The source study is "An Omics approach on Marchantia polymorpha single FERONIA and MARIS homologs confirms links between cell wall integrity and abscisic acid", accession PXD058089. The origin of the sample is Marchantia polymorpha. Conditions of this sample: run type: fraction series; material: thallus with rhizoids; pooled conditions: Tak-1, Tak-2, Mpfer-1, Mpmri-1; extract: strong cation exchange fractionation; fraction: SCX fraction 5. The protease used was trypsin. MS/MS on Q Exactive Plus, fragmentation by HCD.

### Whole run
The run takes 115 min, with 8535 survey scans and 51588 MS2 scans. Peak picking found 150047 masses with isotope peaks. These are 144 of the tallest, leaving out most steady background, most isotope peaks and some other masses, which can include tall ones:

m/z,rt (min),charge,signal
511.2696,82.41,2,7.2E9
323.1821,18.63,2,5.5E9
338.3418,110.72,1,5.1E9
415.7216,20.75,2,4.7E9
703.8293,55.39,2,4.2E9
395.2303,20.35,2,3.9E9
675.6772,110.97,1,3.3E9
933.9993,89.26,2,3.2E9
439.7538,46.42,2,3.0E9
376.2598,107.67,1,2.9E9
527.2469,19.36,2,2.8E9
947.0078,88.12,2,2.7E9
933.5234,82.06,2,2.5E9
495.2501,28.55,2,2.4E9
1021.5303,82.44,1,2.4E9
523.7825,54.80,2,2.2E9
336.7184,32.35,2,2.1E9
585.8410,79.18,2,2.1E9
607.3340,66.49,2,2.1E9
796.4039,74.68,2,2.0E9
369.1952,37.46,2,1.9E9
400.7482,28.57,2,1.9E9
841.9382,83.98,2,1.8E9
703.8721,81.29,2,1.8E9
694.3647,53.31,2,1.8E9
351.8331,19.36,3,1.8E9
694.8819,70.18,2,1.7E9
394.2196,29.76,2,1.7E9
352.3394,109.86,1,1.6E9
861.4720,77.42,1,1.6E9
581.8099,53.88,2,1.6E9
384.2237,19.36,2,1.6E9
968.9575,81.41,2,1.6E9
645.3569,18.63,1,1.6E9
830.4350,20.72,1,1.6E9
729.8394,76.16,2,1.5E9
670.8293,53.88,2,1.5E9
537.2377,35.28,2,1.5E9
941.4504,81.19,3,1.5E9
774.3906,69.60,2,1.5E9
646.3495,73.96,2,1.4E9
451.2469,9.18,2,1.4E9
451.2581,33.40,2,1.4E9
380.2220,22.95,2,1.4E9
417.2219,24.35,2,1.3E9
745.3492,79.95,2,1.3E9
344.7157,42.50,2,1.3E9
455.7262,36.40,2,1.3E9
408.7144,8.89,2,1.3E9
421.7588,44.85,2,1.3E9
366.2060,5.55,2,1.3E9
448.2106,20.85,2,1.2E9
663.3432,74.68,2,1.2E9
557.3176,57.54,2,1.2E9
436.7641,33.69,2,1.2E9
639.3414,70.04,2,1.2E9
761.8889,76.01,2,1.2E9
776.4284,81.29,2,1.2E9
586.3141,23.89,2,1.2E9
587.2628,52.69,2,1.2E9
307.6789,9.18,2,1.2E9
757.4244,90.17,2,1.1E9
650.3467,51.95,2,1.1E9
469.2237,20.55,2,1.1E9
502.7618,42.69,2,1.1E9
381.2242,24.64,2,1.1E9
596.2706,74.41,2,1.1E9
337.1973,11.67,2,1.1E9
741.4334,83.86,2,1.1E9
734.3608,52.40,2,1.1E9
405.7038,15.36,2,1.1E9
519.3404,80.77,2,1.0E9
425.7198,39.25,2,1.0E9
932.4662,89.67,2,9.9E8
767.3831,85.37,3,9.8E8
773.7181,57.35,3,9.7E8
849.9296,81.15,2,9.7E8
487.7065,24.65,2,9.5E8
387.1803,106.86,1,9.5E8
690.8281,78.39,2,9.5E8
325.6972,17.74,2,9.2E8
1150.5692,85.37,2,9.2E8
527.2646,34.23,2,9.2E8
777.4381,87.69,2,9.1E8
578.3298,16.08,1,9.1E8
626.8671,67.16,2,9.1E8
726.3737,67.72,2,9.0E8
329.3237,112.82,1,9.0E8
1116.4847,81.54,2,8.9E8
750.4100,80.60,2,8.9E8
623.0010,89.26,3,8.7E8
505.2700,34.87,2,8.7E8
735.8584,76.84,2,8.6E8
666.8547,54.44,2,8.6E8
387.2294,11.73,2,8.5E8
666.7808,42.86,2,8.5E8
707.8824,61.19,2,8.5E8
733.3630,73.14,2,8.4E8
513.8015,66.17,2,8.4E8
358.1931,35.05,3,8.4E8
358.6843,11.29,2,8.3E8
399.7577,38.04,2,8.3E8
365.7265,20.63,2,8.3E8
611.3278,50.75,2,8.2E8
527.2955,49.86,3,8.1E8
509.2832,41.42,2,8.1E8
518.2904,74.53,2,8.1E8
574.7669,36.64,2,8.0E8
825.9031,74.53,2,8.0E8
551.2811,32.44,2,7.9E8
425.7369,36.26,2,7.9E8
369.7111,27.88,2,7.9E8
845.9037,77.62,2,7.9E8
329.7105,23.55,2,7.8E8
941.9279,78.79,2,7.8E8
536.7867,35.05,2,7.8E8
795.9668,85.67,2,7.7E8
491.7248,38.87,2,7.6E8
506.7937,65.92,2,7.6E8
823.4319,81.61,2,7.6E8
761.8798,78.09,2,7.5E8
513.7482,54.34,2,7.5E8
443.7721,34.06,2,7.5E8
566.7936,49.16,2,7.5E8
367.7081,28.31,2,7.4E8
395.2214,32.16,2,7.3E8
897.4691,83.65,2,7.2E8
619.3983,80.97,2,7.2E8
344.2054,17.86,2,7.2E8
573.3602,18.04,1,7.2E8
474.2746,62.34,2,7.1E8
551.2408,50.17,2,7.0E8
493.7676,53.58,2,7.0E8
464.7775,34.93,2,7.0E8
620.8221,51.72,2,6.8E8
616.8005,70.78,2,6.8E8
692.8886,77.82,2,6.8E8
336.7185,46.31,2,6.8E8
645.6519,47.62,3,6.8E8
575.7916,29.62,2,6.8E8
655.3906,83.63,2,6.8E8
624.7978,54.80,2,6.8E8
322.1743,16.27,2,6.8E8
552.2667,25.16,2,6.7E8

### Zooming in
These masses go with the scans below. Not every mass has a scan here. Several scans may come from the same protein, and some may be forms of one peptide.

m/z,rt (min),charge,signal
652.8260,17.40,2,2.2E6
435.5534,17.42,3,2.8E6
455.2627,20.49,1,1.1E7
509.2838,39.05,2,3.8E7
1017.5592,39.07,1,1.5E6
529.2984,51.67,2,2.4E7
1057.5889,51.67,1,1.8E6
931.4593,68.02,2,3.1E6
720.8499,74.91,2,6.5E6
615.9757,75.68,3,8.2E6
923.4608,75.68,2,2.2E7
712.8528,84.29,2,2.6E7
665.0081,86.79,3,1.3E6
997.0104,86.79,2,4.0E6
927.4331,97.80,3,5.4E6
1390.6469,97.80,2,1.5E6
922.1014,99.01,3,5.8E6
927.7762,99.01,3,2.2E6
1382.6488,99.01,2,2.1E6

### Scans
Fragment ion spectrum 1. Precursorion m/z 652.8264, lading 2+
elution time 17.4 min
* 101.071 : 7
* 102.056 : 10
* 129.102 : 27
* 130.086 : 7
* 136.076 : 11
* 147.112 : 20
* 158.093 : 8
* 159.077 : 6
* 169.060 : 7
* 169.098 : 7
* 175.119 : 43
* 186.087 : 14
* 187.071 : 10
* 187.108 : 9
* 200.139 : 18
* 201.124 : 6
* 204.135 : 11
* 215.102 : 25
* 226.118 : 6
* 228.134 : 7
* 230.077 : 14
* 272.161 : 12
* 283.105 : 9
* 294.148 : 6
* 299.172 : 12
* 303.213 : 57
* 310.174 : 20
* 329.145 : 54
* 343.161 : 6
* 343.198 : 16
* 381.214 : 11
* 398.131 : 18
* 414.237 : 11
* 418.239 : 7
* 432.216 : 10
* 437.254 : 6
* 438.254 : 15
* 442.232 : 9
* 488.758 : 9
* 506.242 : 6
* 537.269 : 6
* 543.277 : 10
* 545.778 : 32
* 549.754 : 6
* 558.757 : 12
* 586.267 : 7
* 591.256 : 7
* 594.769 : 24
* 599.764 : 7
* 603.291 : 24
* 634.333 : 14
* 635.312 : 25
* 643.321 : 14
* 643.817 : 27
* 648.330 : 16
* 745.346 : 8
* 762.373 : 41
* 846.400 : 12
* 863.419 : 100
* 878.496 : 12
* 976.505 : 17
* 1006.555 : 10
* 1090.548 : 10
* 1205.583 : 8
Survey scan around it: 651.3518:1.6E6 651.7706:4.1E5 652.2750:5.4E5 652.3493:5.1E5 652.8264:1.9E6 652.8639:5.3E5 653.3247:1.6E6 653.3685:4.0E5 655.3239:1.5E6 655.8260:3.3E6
Peptide matches:
1. VDNLTNTEDKR (0.99)
What each peak is: 102.06 is imm E; 158.09 is y1-NH3; 175.12 is y1; 187.11 is a2; 200.14 is internal NL-CO; 215.10 is b2; 228.13 is internal NL; 230.08 is internal DN; 303.21 is y2; 329.15 is b3; 343.16 is internal DNL; 414.24 is a4; 418.24 is y3; 432.22 is y7++; 442.23 is b4; 488.76 is y8++; 537.27 is y9-NH3++; 543.28 is b5; 545.78 is y9++; 603.29 is y10++; 643.82 is parent-H2O++; 648.33 is y5; 745.35 is y6-NH3; 762.37 is y6; 846.40 is y7-NH3; 863.42 is y7; 976.51 is y8; 1090.55 is y9; 1205.58 is y10

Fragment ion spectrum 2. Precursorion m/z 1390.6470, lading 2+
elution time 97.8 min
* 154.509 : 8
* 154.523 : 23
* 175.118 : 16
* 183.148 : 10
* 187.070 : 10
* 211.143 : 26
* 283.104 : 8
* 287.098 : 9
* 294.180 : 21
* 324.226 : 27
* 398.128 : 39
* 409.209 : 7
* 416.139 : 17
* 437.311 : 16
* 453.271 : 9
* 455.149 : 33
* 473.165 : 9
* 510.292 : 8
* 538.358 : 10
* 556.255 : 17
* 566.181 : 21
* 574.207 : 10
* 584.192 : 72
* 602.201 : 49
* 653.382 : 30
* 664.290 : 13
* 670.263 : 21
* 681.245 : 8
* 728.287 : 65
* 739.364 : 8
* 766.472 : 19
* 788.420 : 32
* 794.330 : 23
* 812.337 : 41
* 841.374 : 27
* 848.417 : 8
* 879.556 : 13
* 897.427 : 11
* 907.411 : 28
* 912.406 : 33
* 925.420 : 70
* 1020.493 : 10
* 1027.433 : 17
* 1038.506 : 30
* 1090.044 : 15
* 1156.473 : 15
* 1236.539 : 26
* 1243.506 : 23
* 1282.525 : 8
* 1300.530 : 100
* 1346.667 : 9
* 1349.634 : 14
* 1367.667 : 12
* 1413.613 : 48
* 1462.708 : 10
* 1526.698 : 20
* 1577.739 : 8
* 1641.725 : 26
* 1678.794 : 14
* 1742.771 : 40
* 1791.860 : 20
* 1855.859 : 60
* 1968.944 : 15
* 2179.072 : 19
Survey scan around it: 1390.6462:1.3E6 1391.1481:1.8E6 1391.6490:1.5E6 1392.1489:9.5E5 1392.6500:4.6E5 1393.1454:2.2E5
Peptide matches:
1. EGGGDGEPLILTDILGSEDALGDM[+15.9949]DFK (0.99)
What each peak is: 183.15 is internal PL-CO; 187.07 is b2; 211.14 is internal PL; 283.10 is b4-H2O; 287.10 is internal GGGD; 294.18 is y2; 324.23 is internal PLI; 398.13 is b5-H2O; 409.21 is y3; 416.14 is b5; 437.31 is internal PLIL; 453.27 is internal EPLI; 455.15 is b6-H2O; 473.17 is b6; 538.36 is internal PLILT; 574.21 is a7; 584.19 is b7-H2O; 602.20 is b7; 653.38 is internal PLILTD; 664.29 is y6-CH4SO; 681.25 is b8-H2O; 728.29 is y6; 794.33 is b9-H2O; 812.34 is b9; 841.37 is y7; 897.43 is a10; 907.41 is b10-H2O; 912.41 is y8; 925.42 is b10; 1020.49 is b11-H2O; 1027.43 is y9; 1038.51 is b11; 1090.04 is y20++; 1156.47 is y10; 1236.54 is y12-CH4SO; 1243.51 is y11; 1282.53 is y12-H2O; 1300.53 is y12; 1349.63 is b14-H2O; 1367.67 is b14; 1413.61 is y13; 1462.71 is y14-CH4SO; 1526.70 is y14; 1641.73 is y15; 1742.77 is y16; 1791.86 is y17-CH4SO; 1855.86 is y17; 1968.94 is y18; 2179.07 is y20

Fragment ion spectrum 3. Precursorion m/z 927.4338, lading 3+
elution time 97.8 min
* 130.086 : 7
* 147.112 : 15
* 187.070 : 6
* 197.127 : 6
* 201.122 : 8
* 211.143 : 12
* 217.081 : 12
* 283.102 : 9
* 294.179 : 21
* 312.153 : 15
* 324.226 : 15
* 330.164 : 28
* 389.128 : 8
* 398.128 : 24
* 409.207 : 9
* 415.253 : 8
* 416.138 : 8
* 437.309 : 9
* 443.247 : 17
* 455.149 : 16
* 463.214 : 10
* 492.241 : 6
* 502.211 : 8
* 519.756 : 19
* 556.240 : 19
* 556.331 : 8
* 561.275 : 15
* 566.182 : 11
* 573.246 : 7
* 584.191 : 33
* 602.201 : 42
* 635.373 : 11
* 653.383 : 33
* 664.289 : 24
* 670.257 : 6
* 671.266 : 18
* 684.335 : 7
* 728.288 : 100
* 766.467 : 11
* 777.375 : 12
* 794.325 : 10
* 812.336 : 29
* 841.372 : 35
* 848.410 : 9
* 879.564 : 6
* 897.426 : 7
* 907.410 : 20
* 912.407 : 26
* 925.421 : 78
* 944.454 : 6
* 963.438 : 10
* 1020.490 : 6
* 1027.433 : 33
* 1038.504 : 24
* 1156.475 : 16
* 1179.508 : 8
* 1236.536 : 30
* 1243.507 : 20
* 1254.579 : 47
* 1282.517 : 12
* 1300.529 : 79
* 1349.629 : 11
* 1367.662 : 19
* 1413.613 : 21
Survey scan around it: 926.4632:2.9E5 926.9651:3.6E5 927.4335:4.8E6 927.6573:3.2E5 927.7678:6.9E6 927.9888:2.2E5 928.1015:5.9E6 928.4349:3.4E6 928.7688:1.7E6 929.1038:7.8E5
Same neutral mass as scan 2, at another charge and at about the same time. Recurring here: that scan's y6, y7, y8, y9, y10, y11, y12 and y13.
Peptide matches:
1. EGGGDGEPLILTDILGSEDALGDM[+15.9949]DFK (0.99)
What each peak is: 130.09 is y1-NH3; 147.11 is y1; 187.07 is b2; 211.14 is internal PL; 217.08 is internal TD; 283.10 is b4-H2O; 294.18 is y2; 312.15 is internal LTD-H2O; 324.23 is internal PLI; 330.16 is internal LTD; 389.13 is internal GSED; 398.13 is b5-H2O; 409.21 is y3; 416.14 is b5; 437.31 is internal PLIL; 443.25 is internal ILTD; 455.15 is b6-H2O; 492.24 is y4-CH4SO; 556.24 is y4; 584.19 is b7-H2O; 602.20 is b7; 653.38 is internal PLILTD; 664.29 is y6-CH4SO; 671.27 is y5; 728.29 is y6; 777.38 is y7-CH4SO; 794.33 is b9-H2O; 812.34 is b9; 841.37 is y7; 848.41 is y8-CH4SO; 897.43 is a10; 907.41 is b10-H2O; 912.41 is y8; 925.42 is b10; 963.44 is y9-CH4SO; 1020.49 is b11-H2O; 1027.43 is y9; 1038.50 is b11; 1156.48 is y10; 1179.51 is y11-CH4SO; 1236.54 is y12-CH4SO; 1243.51 is y11; 1254.58 is b13; 1282.52 is y12-H2O; 1300.53 is y12; 1367.66 is b14; 1413.61 is y13

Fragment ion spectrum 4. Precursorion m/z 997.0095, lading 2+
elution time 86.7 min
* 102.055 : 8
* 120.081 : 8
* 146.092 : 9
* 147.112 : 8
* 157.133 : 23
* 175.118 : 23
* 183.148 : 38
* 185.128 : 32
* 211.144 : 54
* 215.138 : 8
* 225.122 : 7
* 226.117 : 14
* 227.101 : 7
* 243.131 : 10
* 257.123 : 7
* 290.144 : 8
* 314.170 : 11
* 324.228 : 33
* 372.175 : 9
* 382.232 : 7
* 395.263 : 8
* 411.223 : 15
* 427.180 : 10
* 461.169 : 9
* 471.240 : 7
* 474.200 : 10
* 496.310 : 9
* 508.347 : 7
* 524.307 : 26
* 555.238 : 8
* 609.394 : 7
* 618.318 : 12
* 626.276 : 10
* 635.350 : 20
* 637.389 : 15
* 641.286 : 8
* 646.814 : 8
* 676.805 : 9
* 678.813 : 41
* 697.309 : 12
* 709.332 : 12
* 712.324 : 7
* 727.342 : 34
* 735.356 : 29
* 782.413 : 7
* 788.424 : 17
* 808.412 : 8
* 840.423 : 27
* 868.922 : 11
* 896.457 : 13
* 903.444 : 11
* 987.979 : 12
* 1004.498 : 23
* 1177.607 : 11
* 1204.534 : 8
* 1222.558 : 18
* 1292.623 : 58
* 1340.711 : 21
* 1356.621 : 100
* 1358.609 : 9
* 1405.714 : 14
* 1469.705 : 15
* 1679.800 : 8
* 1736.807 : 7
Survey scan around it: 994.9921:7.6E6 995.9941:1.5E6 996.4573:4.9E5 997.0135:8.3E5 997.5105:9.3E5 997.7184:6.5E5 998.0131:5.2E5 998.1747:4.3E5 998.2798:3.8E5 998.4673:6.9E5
Peptide matches:
1. ALEPILPTM[+15.9949]DNFPYTVR (0.99)
What each peak is: 102.06 is imm E; 120.08 is imm F; 157.13 is a2; 175.12 is y1; 185.13 is b2; 314.17 is b3; 324.23 is internal PIL; 411.22 is b4; 461.17 is internal PTM[+15.9949]D; 474.20 is internal DNFP; 496.31 is a5; 524.31 is b5; 609.39 is a6; 618.32 is y5-NH3; 635.35 is y5; 637.39 is b6; 646.81 is y11-CH4SO++; 678.81 is y11++; 735.36 is y12++; 782.41 is y6; 840.42 is y14++; 896.46 is y7; 1292.62 is y11-CH4SO; 1356.62 is y11; 1405.71 is y12-CH4SO; 1469.71 is y12

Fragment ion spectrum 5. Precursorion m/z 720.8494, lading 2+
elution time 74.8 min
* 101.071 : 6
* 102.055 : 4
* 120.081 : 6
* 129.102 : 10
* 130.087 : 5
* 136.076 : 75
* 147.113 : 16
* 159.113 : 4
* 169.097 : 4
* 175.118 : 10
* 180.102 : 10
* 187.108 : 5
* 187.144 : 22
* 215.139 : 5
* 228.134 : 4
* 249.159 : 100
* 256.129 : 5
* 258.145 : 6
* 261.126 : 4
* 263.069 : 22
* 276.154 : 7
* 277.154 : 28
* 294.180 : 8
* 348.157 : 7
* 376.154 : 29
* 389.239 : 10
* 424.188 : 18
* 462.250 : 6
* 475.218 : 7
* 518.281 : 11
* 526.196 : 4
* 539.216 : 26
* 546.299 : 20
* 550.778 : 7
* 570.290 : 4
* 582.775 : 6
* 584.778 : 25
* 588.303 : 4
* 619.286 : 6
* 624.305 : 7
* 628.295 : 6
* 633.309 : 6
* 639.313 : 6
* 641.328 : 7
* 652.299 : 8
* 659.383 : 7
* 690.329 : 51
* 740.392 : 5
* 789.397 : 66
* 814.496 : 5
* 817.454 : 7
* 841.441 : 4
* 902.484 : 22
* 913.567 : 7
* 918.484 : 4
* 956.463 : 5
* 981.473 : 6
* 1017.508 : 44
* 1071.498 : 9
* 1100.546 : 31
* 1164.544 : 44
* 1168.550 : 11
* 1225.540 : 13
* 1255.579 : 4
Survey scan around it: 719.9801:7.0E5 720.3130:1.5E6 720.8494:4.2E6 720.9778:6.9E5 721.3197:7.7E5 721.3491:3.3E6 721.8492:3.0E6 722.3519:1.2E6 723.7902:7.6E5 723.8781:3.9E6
Peptide matches:
1. YIM[+15.9949]DIVGDELEK (0.99)
What each peak is: 102.06 is imm E; 129.10 is y1-H2O; 130.09 is y1-NH3; 136.08 is imm Y; 147.11 is y1; 249.16 is a2; 258.15 is y2-H2O; 261.13 is internal IM[+15.9949]; 263.07 is internal M[+15.9949]D; 276.15 is y2; 277.15 is b2; 376.15 is internal IM[+15.9949]D; 389.24 is y3; 424.19 is b3; 475.22 is b4-CH4SO; 518.28 is y4; 539.22 is b4; 550.78 is y10-CH4SO++; 582.78 is y10++; 588.30 is b5-CH4SO; 624.31 is a5; 633.31 is y5; 639.31 is y11++; 652.30 is b5; 690.33 is y6; 789.40 is y7; 902.48 is y8; 1017.51 is y9; 1100.55 is y10-CH4SO; 1164.54 is y10

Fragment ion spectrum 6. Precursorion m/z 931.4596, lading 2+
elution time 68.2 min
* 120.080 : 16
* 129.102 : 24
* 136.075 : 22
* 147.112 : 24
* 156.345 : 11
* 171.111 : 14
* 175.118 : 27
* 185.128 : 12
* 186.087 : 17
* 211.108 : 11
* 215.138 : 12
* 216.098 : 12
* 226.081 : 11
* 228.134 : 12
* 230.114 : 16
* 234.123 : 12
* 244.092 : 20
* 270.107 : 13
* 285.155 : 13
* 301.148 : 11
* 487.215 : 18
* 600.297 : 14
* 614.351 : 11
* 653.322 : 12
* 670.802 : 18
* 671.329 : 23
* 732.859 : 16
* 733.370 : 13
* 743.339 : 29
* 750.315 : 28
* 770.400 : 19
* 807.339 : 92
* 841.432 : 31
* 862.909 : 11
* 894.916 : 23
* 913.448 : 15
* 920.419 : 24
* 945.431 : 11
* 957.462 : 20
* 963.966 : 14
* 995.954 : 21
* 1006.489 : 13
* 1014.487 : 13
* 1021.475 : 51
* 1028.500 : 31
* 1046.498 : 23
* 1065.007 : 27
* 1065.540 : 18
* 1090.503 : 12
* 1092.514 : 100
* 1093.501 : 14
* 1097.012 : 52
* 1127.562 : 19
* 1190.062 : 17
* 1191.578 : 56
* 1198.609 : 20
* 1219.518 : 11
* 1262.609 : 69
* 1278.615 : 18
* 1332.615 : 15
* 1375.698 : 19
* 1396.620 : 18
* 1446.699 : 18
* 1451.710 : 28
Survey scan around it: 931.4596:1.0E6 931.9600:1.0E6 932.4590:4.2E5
Peptide matches:
1. GETQALAVATLGGGDM[+15.9949]AQR (0.99)
What each peak is: 171.11 is internal AV; 175.12 is y1; 185.13 is internal AL; 215.14 is internal TL; 228.13 is internal LGG; 230.11 is internal TQ; 270.11 is b3-H2O; 285.16 is internal LGGG; 301.15 is internal TQA; 487.22 is b5; 600.30 is b6; 653.32 is b7-H2O; 671.33 is b7; 743.34 is y8-CH4SO; 750.32 is y7; 770.40 is b8; 807.34 is y8; 841.43 is b9; 920.42 is y9; 1021.48 is y10; 1092.51 is y11; 1191.58 is y12; 1198.61 is y13-CH4SO; 1262.61 is y13; 1375.70 is y14

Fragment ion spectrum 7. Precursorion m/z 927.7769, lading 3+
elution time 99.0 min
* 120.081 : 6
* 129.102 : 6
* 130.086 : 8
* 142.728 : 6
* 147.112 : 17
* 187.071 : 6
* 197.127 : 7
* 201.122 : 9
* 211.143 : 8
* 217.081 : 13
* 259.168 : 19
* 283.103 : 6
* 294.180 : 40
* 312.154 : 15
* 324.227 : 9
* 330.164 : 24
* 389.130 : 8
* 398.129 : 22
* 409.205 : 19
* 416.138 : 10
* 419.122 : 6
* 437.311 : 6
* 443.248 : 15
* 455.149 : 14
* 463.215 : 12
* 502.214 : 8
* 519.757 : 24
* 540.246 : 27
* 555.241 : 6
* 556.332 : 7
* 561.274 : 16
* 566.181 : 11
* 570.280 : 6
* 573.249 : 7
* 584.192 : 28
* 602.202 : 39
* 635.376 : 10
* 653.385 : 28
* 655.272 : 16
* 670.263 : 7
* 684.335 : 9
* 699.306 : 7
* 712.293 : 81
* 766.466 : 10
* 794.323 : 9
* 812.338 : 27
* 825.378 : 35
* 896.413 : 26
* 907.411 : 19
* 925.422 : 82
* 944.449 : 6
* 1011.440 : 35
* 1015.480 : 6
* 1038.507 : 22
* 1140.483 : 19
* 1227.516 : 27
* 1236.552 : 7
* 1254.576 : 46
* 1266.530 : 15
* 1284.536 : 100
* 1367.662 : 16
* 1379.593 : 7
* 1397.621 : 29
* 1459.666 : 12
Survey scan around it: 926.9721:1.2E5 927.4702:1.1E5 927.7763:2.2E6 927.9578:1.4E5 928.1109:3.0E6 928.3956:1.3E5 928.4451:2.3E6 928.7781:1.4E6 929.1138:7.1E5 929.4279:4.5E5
Peptide matches:
1. EGGGDGEP[+15.9949]LILTDILGSEDALGDMDFK as its M+1 isotope (0.90)
What each peak is: 120.08 is imm F; 129.10 is y1-H2O; 130.09 is y1-NH3; 147.11 is y1; 187.07 is b2; 217.08 is internal TD; 283.10 is b4-H2O; 294.18 is y2; 312.15 is internal LTD-H2O; 330.16 is internal LTD; 389.13 is internal GSED; 398.13 is b5-H2O; 409.21 is y3; 416.14 is b5; 419.12 is internal GDMD; 443.25 is internal ILTD; 455.15 is b6-H2O; 540.25 is y4; 584.19 is b7-H2O; 602.20 is b7; 655.27 is y5; 712.29 is y6; 825.38 is y7; 896.41 is y8; 1011.44 is y9; 1140.48 is y10; 1227.52 is y11; 1266.53 is y12-H2O; 1284.54 is y12; 1397.62 is y13

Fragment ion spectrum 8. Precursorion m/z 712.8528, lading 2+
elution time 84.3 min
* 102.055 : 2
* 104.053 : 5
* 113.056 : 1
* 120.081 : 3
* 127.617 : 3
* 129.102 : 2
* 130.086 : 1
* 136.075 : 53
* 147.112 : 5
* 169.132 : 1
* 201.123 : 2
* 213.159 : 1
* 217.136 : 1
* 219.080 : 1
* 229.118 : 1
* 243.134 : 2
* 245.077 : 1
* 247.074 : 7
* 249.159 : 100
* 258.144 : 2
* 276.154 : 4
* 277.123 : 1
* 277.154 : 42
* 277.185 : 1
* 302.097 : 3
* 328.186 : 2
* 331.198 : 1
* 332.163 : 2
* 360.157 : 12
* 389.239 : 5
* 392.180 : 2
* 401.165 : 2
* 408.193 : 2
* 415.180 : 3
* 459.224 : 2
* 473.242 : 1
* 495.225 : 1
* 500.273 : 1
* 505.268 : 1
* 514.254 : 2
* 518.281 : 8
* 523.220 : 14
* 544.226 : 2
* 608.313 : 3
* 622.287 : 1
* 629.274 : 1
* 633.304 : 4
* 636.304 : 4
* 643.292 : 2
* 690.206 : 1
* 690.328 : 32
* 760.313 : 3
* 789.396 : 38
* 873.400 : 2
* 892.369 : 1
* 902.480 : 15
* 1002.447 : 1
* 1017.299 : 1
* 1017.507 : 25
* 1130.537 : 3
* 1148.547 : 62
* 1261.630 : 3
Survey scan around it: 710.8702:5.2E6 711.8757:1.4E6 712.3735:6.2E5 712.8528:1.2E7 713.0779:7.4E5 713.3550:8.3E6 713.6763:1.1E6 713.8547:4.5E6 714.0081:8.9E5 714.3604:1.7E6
Compared with scan 5, this peptide measures about 15.99 Da lighter. Recurring here: scan 5's y2, y3, y4, y5, y6, y7, y8 and y9. Moved by the same mass: that scan's b3 to 408.19, b4 to 523.22, b5 to 636.30, y10 to 1148.55.
Peptide matches:
1. YIMDIVGDELEK (0.99)
What each peak is: 102.06 is imm E; 104.05 is imm M; 129.10 is y1-H2O; 130.09 is y1-NH3; 136.08 is imm Y; 147.11 is y1; 201.12 is internal DI-CO; 213.16 is internal IV; 219.08 is internal MD-CO; 229.12 is internal DI; 243.13 is internal EL; 245.08 is internal DE; 247.07 is internal MD; 249.16 is a2; 258.14 is y2-H2O; 276.15 is y2; 277.15 is b2; 302.10 is internal GDE; 328.19 is internal DIV; 360.16 is internal IMD; 389.24 is y3; 401.17 is internal VGDE; 408.19 is b3; 415.18 is internal GDEL; 459.22 is internal MDIV; 473.24 is internal IMDI; 495.23 is a4; 500.27 is y4-H2O; 518.28 is y4; 523.22 is b4; 608.31 is a5; 633.30 is y5; 636.30 is b5; 690.33 is y6; 789.40 is y7; 902.48 is y8; 1017.51 is y9; 1130.54 is y10-H2O; 1148.55 is y10; 1261.63 is y11

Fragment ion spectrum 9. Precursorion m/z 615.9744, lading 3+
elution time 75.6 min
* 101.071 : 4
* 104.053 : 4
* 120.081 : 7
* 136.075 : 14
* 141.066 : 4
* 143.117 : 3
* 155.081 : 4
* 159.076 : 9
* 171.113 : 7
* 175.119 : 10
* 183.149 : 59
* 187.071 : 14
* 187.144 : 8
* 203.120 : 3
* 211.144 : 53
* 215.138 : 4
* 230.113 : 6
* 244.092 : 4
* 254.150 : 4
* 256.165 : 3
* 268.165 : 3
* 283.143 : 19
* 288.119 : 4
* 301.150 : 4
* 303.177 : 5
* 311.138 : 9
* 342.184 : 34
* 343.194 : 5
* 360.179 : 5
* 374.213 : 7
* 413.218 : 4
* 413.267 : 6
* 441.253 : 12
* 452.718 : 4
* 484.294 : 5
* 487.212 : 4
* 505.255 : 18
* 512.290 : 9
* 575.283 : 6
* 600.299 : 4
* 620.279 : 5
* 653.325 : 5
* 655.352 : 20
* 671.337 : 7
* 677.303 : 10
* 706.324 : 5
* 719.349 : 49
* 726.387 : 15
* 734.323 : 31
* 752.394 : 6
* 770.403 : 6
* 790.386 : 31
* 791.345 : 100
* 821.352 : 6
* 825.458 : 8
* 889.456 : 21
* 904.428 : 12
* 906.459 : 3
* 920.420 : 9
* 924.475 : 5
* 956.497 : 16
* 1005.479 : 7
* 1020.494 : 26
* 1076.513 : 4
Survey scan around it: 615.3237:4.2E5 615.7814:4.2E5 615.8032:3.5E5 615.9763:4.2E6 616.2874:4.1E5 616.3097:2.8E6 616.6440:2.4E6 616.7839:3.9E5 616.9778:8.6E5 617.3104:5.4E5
Compared with scan 6, this peptide measures about 16.00 Da lighter. The peaks in common include that scan's b5, b6, b7, b8 and y1. Shifted by that mass: scan 6's y7 to 734.32, y8 to 791.35, y9 to 904.43, y10 to 1005.48, y11 to 1076.51.
Peptide matches:
1. GETQALAVATLGGGDMAQR (0.99)
What each peak is: 101.07 is imm Q; 104.05 is imm M; 159.08 is a2; 175.12 is y1; 187.07 is b2; 256.17 is internal ALA; 288.12 is b3; 301.15 is internal TQA; 303.18 is y2; 374.21 is y3; 452.72 is y9++; 487.21 is b5; 505.26 is y4; 600.30 is b6; 620.28 is y5; 653.33 is b7-H2O; 671.34 is b7; 677.30 is y6; 734.32 is y7; 752.39 is b8-H2O; 770.40 is b8; 791.35 is y8; 904.43 is y9; 924.48 is b10-H2O; 1005.48 is y10; 1076.51 is y11

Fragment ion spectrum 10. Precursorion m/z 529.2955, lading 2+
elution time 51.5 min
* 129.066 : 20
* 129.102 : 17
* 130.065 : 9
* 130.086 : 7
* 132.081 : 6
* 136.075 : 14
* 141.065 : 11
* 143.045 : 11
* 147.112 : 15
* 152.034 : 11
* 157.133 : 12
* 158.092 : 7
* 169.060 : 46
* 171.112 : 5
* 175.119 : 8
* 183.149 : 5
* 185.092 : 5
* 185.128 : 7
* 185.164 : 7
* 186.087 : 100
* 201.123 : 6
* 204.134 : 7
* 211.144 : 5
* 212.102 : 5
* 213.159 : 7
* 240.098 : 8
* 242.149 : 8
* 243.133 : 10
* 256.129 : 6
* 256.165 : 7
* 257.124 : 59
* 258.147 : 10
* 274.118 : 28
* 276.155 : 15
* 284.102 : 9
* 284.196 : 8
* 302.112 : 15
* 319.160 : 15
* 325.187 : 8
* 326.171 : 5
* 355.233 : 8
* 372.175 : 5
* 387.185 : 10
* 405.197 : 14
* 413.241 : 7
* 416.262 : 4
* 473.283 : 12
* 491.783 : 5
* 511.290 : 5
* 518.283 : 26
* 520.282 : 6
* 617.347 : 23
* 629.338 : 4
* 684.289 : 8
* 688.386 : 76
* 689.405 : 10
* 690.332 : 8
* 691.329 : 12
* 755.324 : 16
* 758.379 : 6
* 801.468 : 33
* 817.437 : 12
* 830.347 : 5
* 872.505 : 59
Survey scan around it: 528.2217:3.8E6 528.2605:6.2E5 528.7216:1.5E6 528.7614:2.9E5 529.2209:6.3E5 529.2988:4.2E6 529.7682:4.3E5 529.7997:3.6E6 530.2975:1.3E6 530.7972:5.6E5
Peptide matches:
1. GQAIAVLEEK (0.90)
What each peak is: 129.10 is y1-H2O; 130.09 is y1-NH3; 147.11 is y1; 157.13 is internal AI-CO; 158.09 is a2; 169.06 is b2-NH3; 171.11 is internal AV; 185.13 is internal AI; 185.16 is internal VL-CO; 186.09 is b2; 213.16 is internal VL; 240.10 is b3-NH3; 243.13 is internal LE; 256.17 is internal AIA; 257.12 is b3; 258.15 is y2-H2O; 276.16 is y2; 284.20 is internal IAV; 355.23 is internal AIAV; 372.18 is internal LEE; 387.19 is y3-H2O; 405.20 is y3; 413.24 is internal AVLE; 491.78 is y9-H2O++; 518.28 is y4; 617.35 is y5; 688.39 is y6; 801.47 is y7; 872.51 is y8

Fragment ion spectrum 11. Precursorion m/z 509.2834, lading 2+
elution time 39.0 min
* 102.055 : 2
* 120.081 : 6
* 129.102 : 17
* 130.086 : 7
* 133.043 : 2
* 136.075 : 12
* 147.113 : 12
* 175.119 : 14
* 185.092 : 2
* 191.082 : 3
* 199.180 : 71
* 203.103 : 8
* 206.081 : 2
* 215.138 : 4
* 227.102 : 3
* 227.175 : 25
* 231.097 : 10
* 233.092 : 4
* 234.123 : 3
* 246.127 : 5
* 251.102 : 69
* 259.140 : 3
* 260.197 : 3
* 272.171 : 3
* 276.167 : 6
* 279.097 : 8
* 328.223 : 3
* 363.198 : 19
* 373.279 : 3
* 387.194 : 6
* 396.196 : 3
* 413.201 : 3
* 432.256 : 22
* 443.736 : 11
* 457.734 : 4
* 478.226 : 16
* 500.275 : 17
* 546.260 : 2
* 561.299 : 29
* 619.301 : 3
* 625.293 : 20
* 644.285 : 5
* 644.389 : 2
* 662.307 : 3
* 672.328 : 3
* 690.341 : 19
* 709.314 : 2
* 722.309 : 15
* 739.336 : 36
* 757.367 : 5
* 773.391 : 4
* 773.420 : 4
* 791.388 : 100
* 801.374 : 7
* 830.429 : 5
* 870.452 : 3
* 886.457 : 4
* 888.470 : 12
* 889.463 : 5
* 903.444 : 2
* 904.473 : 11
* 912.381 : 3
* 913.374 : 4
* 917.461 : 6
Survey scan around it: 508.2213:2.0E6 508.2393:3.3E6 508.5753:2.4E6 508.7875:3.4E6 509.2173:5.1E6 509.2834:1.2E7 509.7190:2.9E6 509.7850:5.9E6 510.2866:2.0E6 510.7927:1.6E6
Peptide matches:
1. LLTEEGVTR (0.99)
What each peak is: 102.06 is imm E; 175.12 is y1; 199.18 is a2; 203.10 is internal TE-CO; 215.14 is internal LT; 227.18 is b2; 231.10 is internal TE; 259.14 is y2-NH3; 276.17 is y2; 328.22 is b3; 387.19 is y7-H2O++; 396.20 is y7++; 432.26 is y4; 443.74 is y8-H2O++; 500.28 is parent-H2O++; 561.30 is y5; 672.33 is y6-H2O; 690.34 is y6; 791.39 is y7; 886.46 is y8-H2O; 904.47 is y8
Further peaks fit a co-eluting peptide: KDEGVDLLK (2+), giving 147.11 is y1; 260.20 is y2; 373.28 is y3; 644.29 is b6; 757.37 is b7; 870.45 is b8; 888.47 is y8

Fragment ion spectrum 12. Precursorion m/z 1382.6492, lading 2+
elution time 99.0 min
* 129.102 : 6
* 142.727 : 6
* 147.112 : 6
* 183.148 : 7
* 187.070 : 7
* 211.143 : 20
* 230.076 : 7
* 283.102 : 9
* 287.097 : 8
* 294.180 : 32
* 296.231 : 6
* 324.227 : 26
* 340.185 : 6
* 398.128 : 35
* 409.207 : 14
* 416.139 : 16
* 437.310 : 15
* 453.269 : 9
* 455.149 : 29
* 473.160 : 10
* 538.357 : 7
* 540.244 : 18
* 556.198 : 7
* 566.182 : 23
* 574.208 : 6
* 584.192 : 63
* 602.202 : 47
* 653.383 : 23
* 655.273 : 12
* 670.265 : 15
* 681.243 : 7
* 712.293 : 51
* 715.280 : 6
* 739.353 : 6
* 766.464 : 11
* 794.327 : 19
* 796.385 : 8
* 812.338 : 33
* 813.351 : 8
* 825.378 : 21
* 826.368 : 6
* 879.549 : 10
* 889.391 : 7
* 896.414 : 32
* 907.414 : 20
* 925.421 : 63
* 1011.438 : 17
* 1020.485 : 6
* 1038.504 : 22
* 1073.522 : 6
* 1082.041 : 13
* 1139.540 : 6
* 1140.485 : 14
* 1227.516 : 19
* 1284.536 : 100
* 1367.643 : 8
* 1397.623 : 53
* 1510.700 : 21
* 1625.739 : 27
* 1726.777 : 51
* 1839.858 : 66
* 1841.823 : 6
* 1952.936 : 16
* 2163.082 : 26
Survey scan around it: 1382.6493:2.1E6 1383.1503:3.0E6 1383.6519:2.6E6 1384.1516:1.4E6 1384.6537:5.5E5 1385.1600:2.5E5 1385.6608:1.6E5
Compared with scan 2, the neutral mass is about 16.00 Da lighter. Recurring here: scan 2's b5, b6, b7, b9, b10, b11, y2 and y3. Moved by the same mass: that scan's y6 to 712.29, y7 to 825.38, y8 to 896.41, y9 to 1011.44, y10 to 1140.49.
Peptide matches:
1. EGGGDGEPLILTDILGSEDALGDMDFK (0.99)
What each peak is: 129.10 is y1-H2O; 147.11 is y1; 183.15 is internal PL-CO; 187.07 is b2; 211.14 is internal PL; 230.08 is internal GGD; 283.10 is b4-H2O; 287.10 is internal GGGD; 294.18 is y2; 324.23 is internal PLI; 340.19 is internal EPL; 398.13 is b5-H2O; 409.21 is y3; 416.14 is b5; 437.31 is internal PLIL; 453.27 is internal EPLI; 455.15 is b6-H2O; 473.16 is b6; 538.36 is internal PLILT; 540.24 is y4; 574.21 is a7; 584.19 is b7-H2O; 602.20 is b7; 653.38 is internal PLILTD; 655.27 is y5; 681.24 is b8-H2O; 712.29 is y6; 794.33 is b9-H2O; 812.34 is b9; 825.38 is y7; 896.41 is y8; 907.41 is b10-H2O; 925.42 is b10; 1011.44 is y9; 1020.49 is b11-H2O; 1038.50 is b11; 1073.52 is y20-NH3++; 1082.04 is y20++; 1140.49 is y10; 1227.52 is y11; 1284.54 is y12; 1397.62 is y13; 1510.70 is y14; 1625.74 is y15; 1726.78 is y16; 1839.86 is y17; 1952.94 is y18; 2163.08 is y20

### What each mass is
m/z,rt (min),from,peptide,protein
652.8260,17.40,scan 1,VDNLTNTEDKR,Endopeptidase Clp (A0A176WHW8)
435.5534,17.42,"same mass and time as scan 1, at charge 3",VDNLTNTEDKR,Endopeptidase Clp (A0A176WHW8)
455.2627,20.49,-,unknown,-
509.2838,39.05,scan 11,LLTEEGVTR,Endopeptidase Clp (A0A176WHW8)
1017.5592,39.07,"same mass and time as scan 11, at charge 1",LLTEEGVTR,Endopeptidase Clp (A0A176WHW8)
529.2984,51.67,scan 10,GQAIAVLEEK,Endopeptidase Clp (A0A176WHW8)
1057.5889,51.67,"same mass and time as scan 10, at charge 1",GQAIAVLEEK,Endopeptidase Clp (A0A176WHW8)
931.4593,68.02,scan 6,GETQALAVATLGGGDM[+15.9949]AQR,Endopeptidase Clp (A0A176WHW8)
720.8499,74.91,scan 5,YIM[+15.9949]DIVGDELEK,Endopeptidase Clp (A0A176WHW8)
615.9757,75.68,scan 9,GETQALAVATLGGGDMAQR,Endopeptidase Clp (A0A176WHW8)
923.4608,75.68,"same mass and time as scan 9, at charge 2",GETQALAVATLGGGDMAQR,Endopeptidase Clp (A0A176WHW8)
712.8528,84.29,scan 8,YIMDIVGDELEK,Endopeptidase Clp (A0A176WHW8)
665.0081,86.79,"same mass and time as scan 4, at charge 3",ALEPILPTM[+15.9949]DNFPYTVR,Endopeptidase Clp (A0A176WHW8)
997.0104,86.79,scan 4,ALEPILPTM[+15.9949]DNFPYTVR,Endopeptidase Clp (A0A176WHW8)
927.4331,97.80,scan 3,EGGGDGEPLILTDILGSEDALGDM[+15.9949]DFK,Endopeptidase Clp (A0A176WHW8)
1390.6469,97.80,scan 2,EGGGDGEPLILTDILGSEDALGDM[+15.9949]DFK,Endopeptidase Clp (A0A176WHW8)
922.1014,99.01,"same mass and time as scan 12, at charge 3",EGGGDGEPLILTDILGSEDALGDMDFK,Endopeptidase Clp (A0A176WHW8)
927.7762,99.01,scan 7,EGGGDGEP[+15.9949]LILTDILGSEDALGDMDFK as its M+1 isotope,Endopeptidase Clp (A0A176WHW8)
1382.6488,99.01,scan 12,EGGGDGEPLILTDILGSEDALGDMDFK,Endopeptidase Clp (A0A176WHW8)

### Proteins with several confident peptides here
- Scans 1, 2, 3, 4, 5, 6, 7, 8, 9, 10, 11 and 12: 7 peptides of Endopeptidase Clp (AXG93_1793s1010, A0A176WHW8). These scans cover residues 760-771, 782-791, 795-803, 913-942, 978-994 and 1042-1068 of its 1311 residues.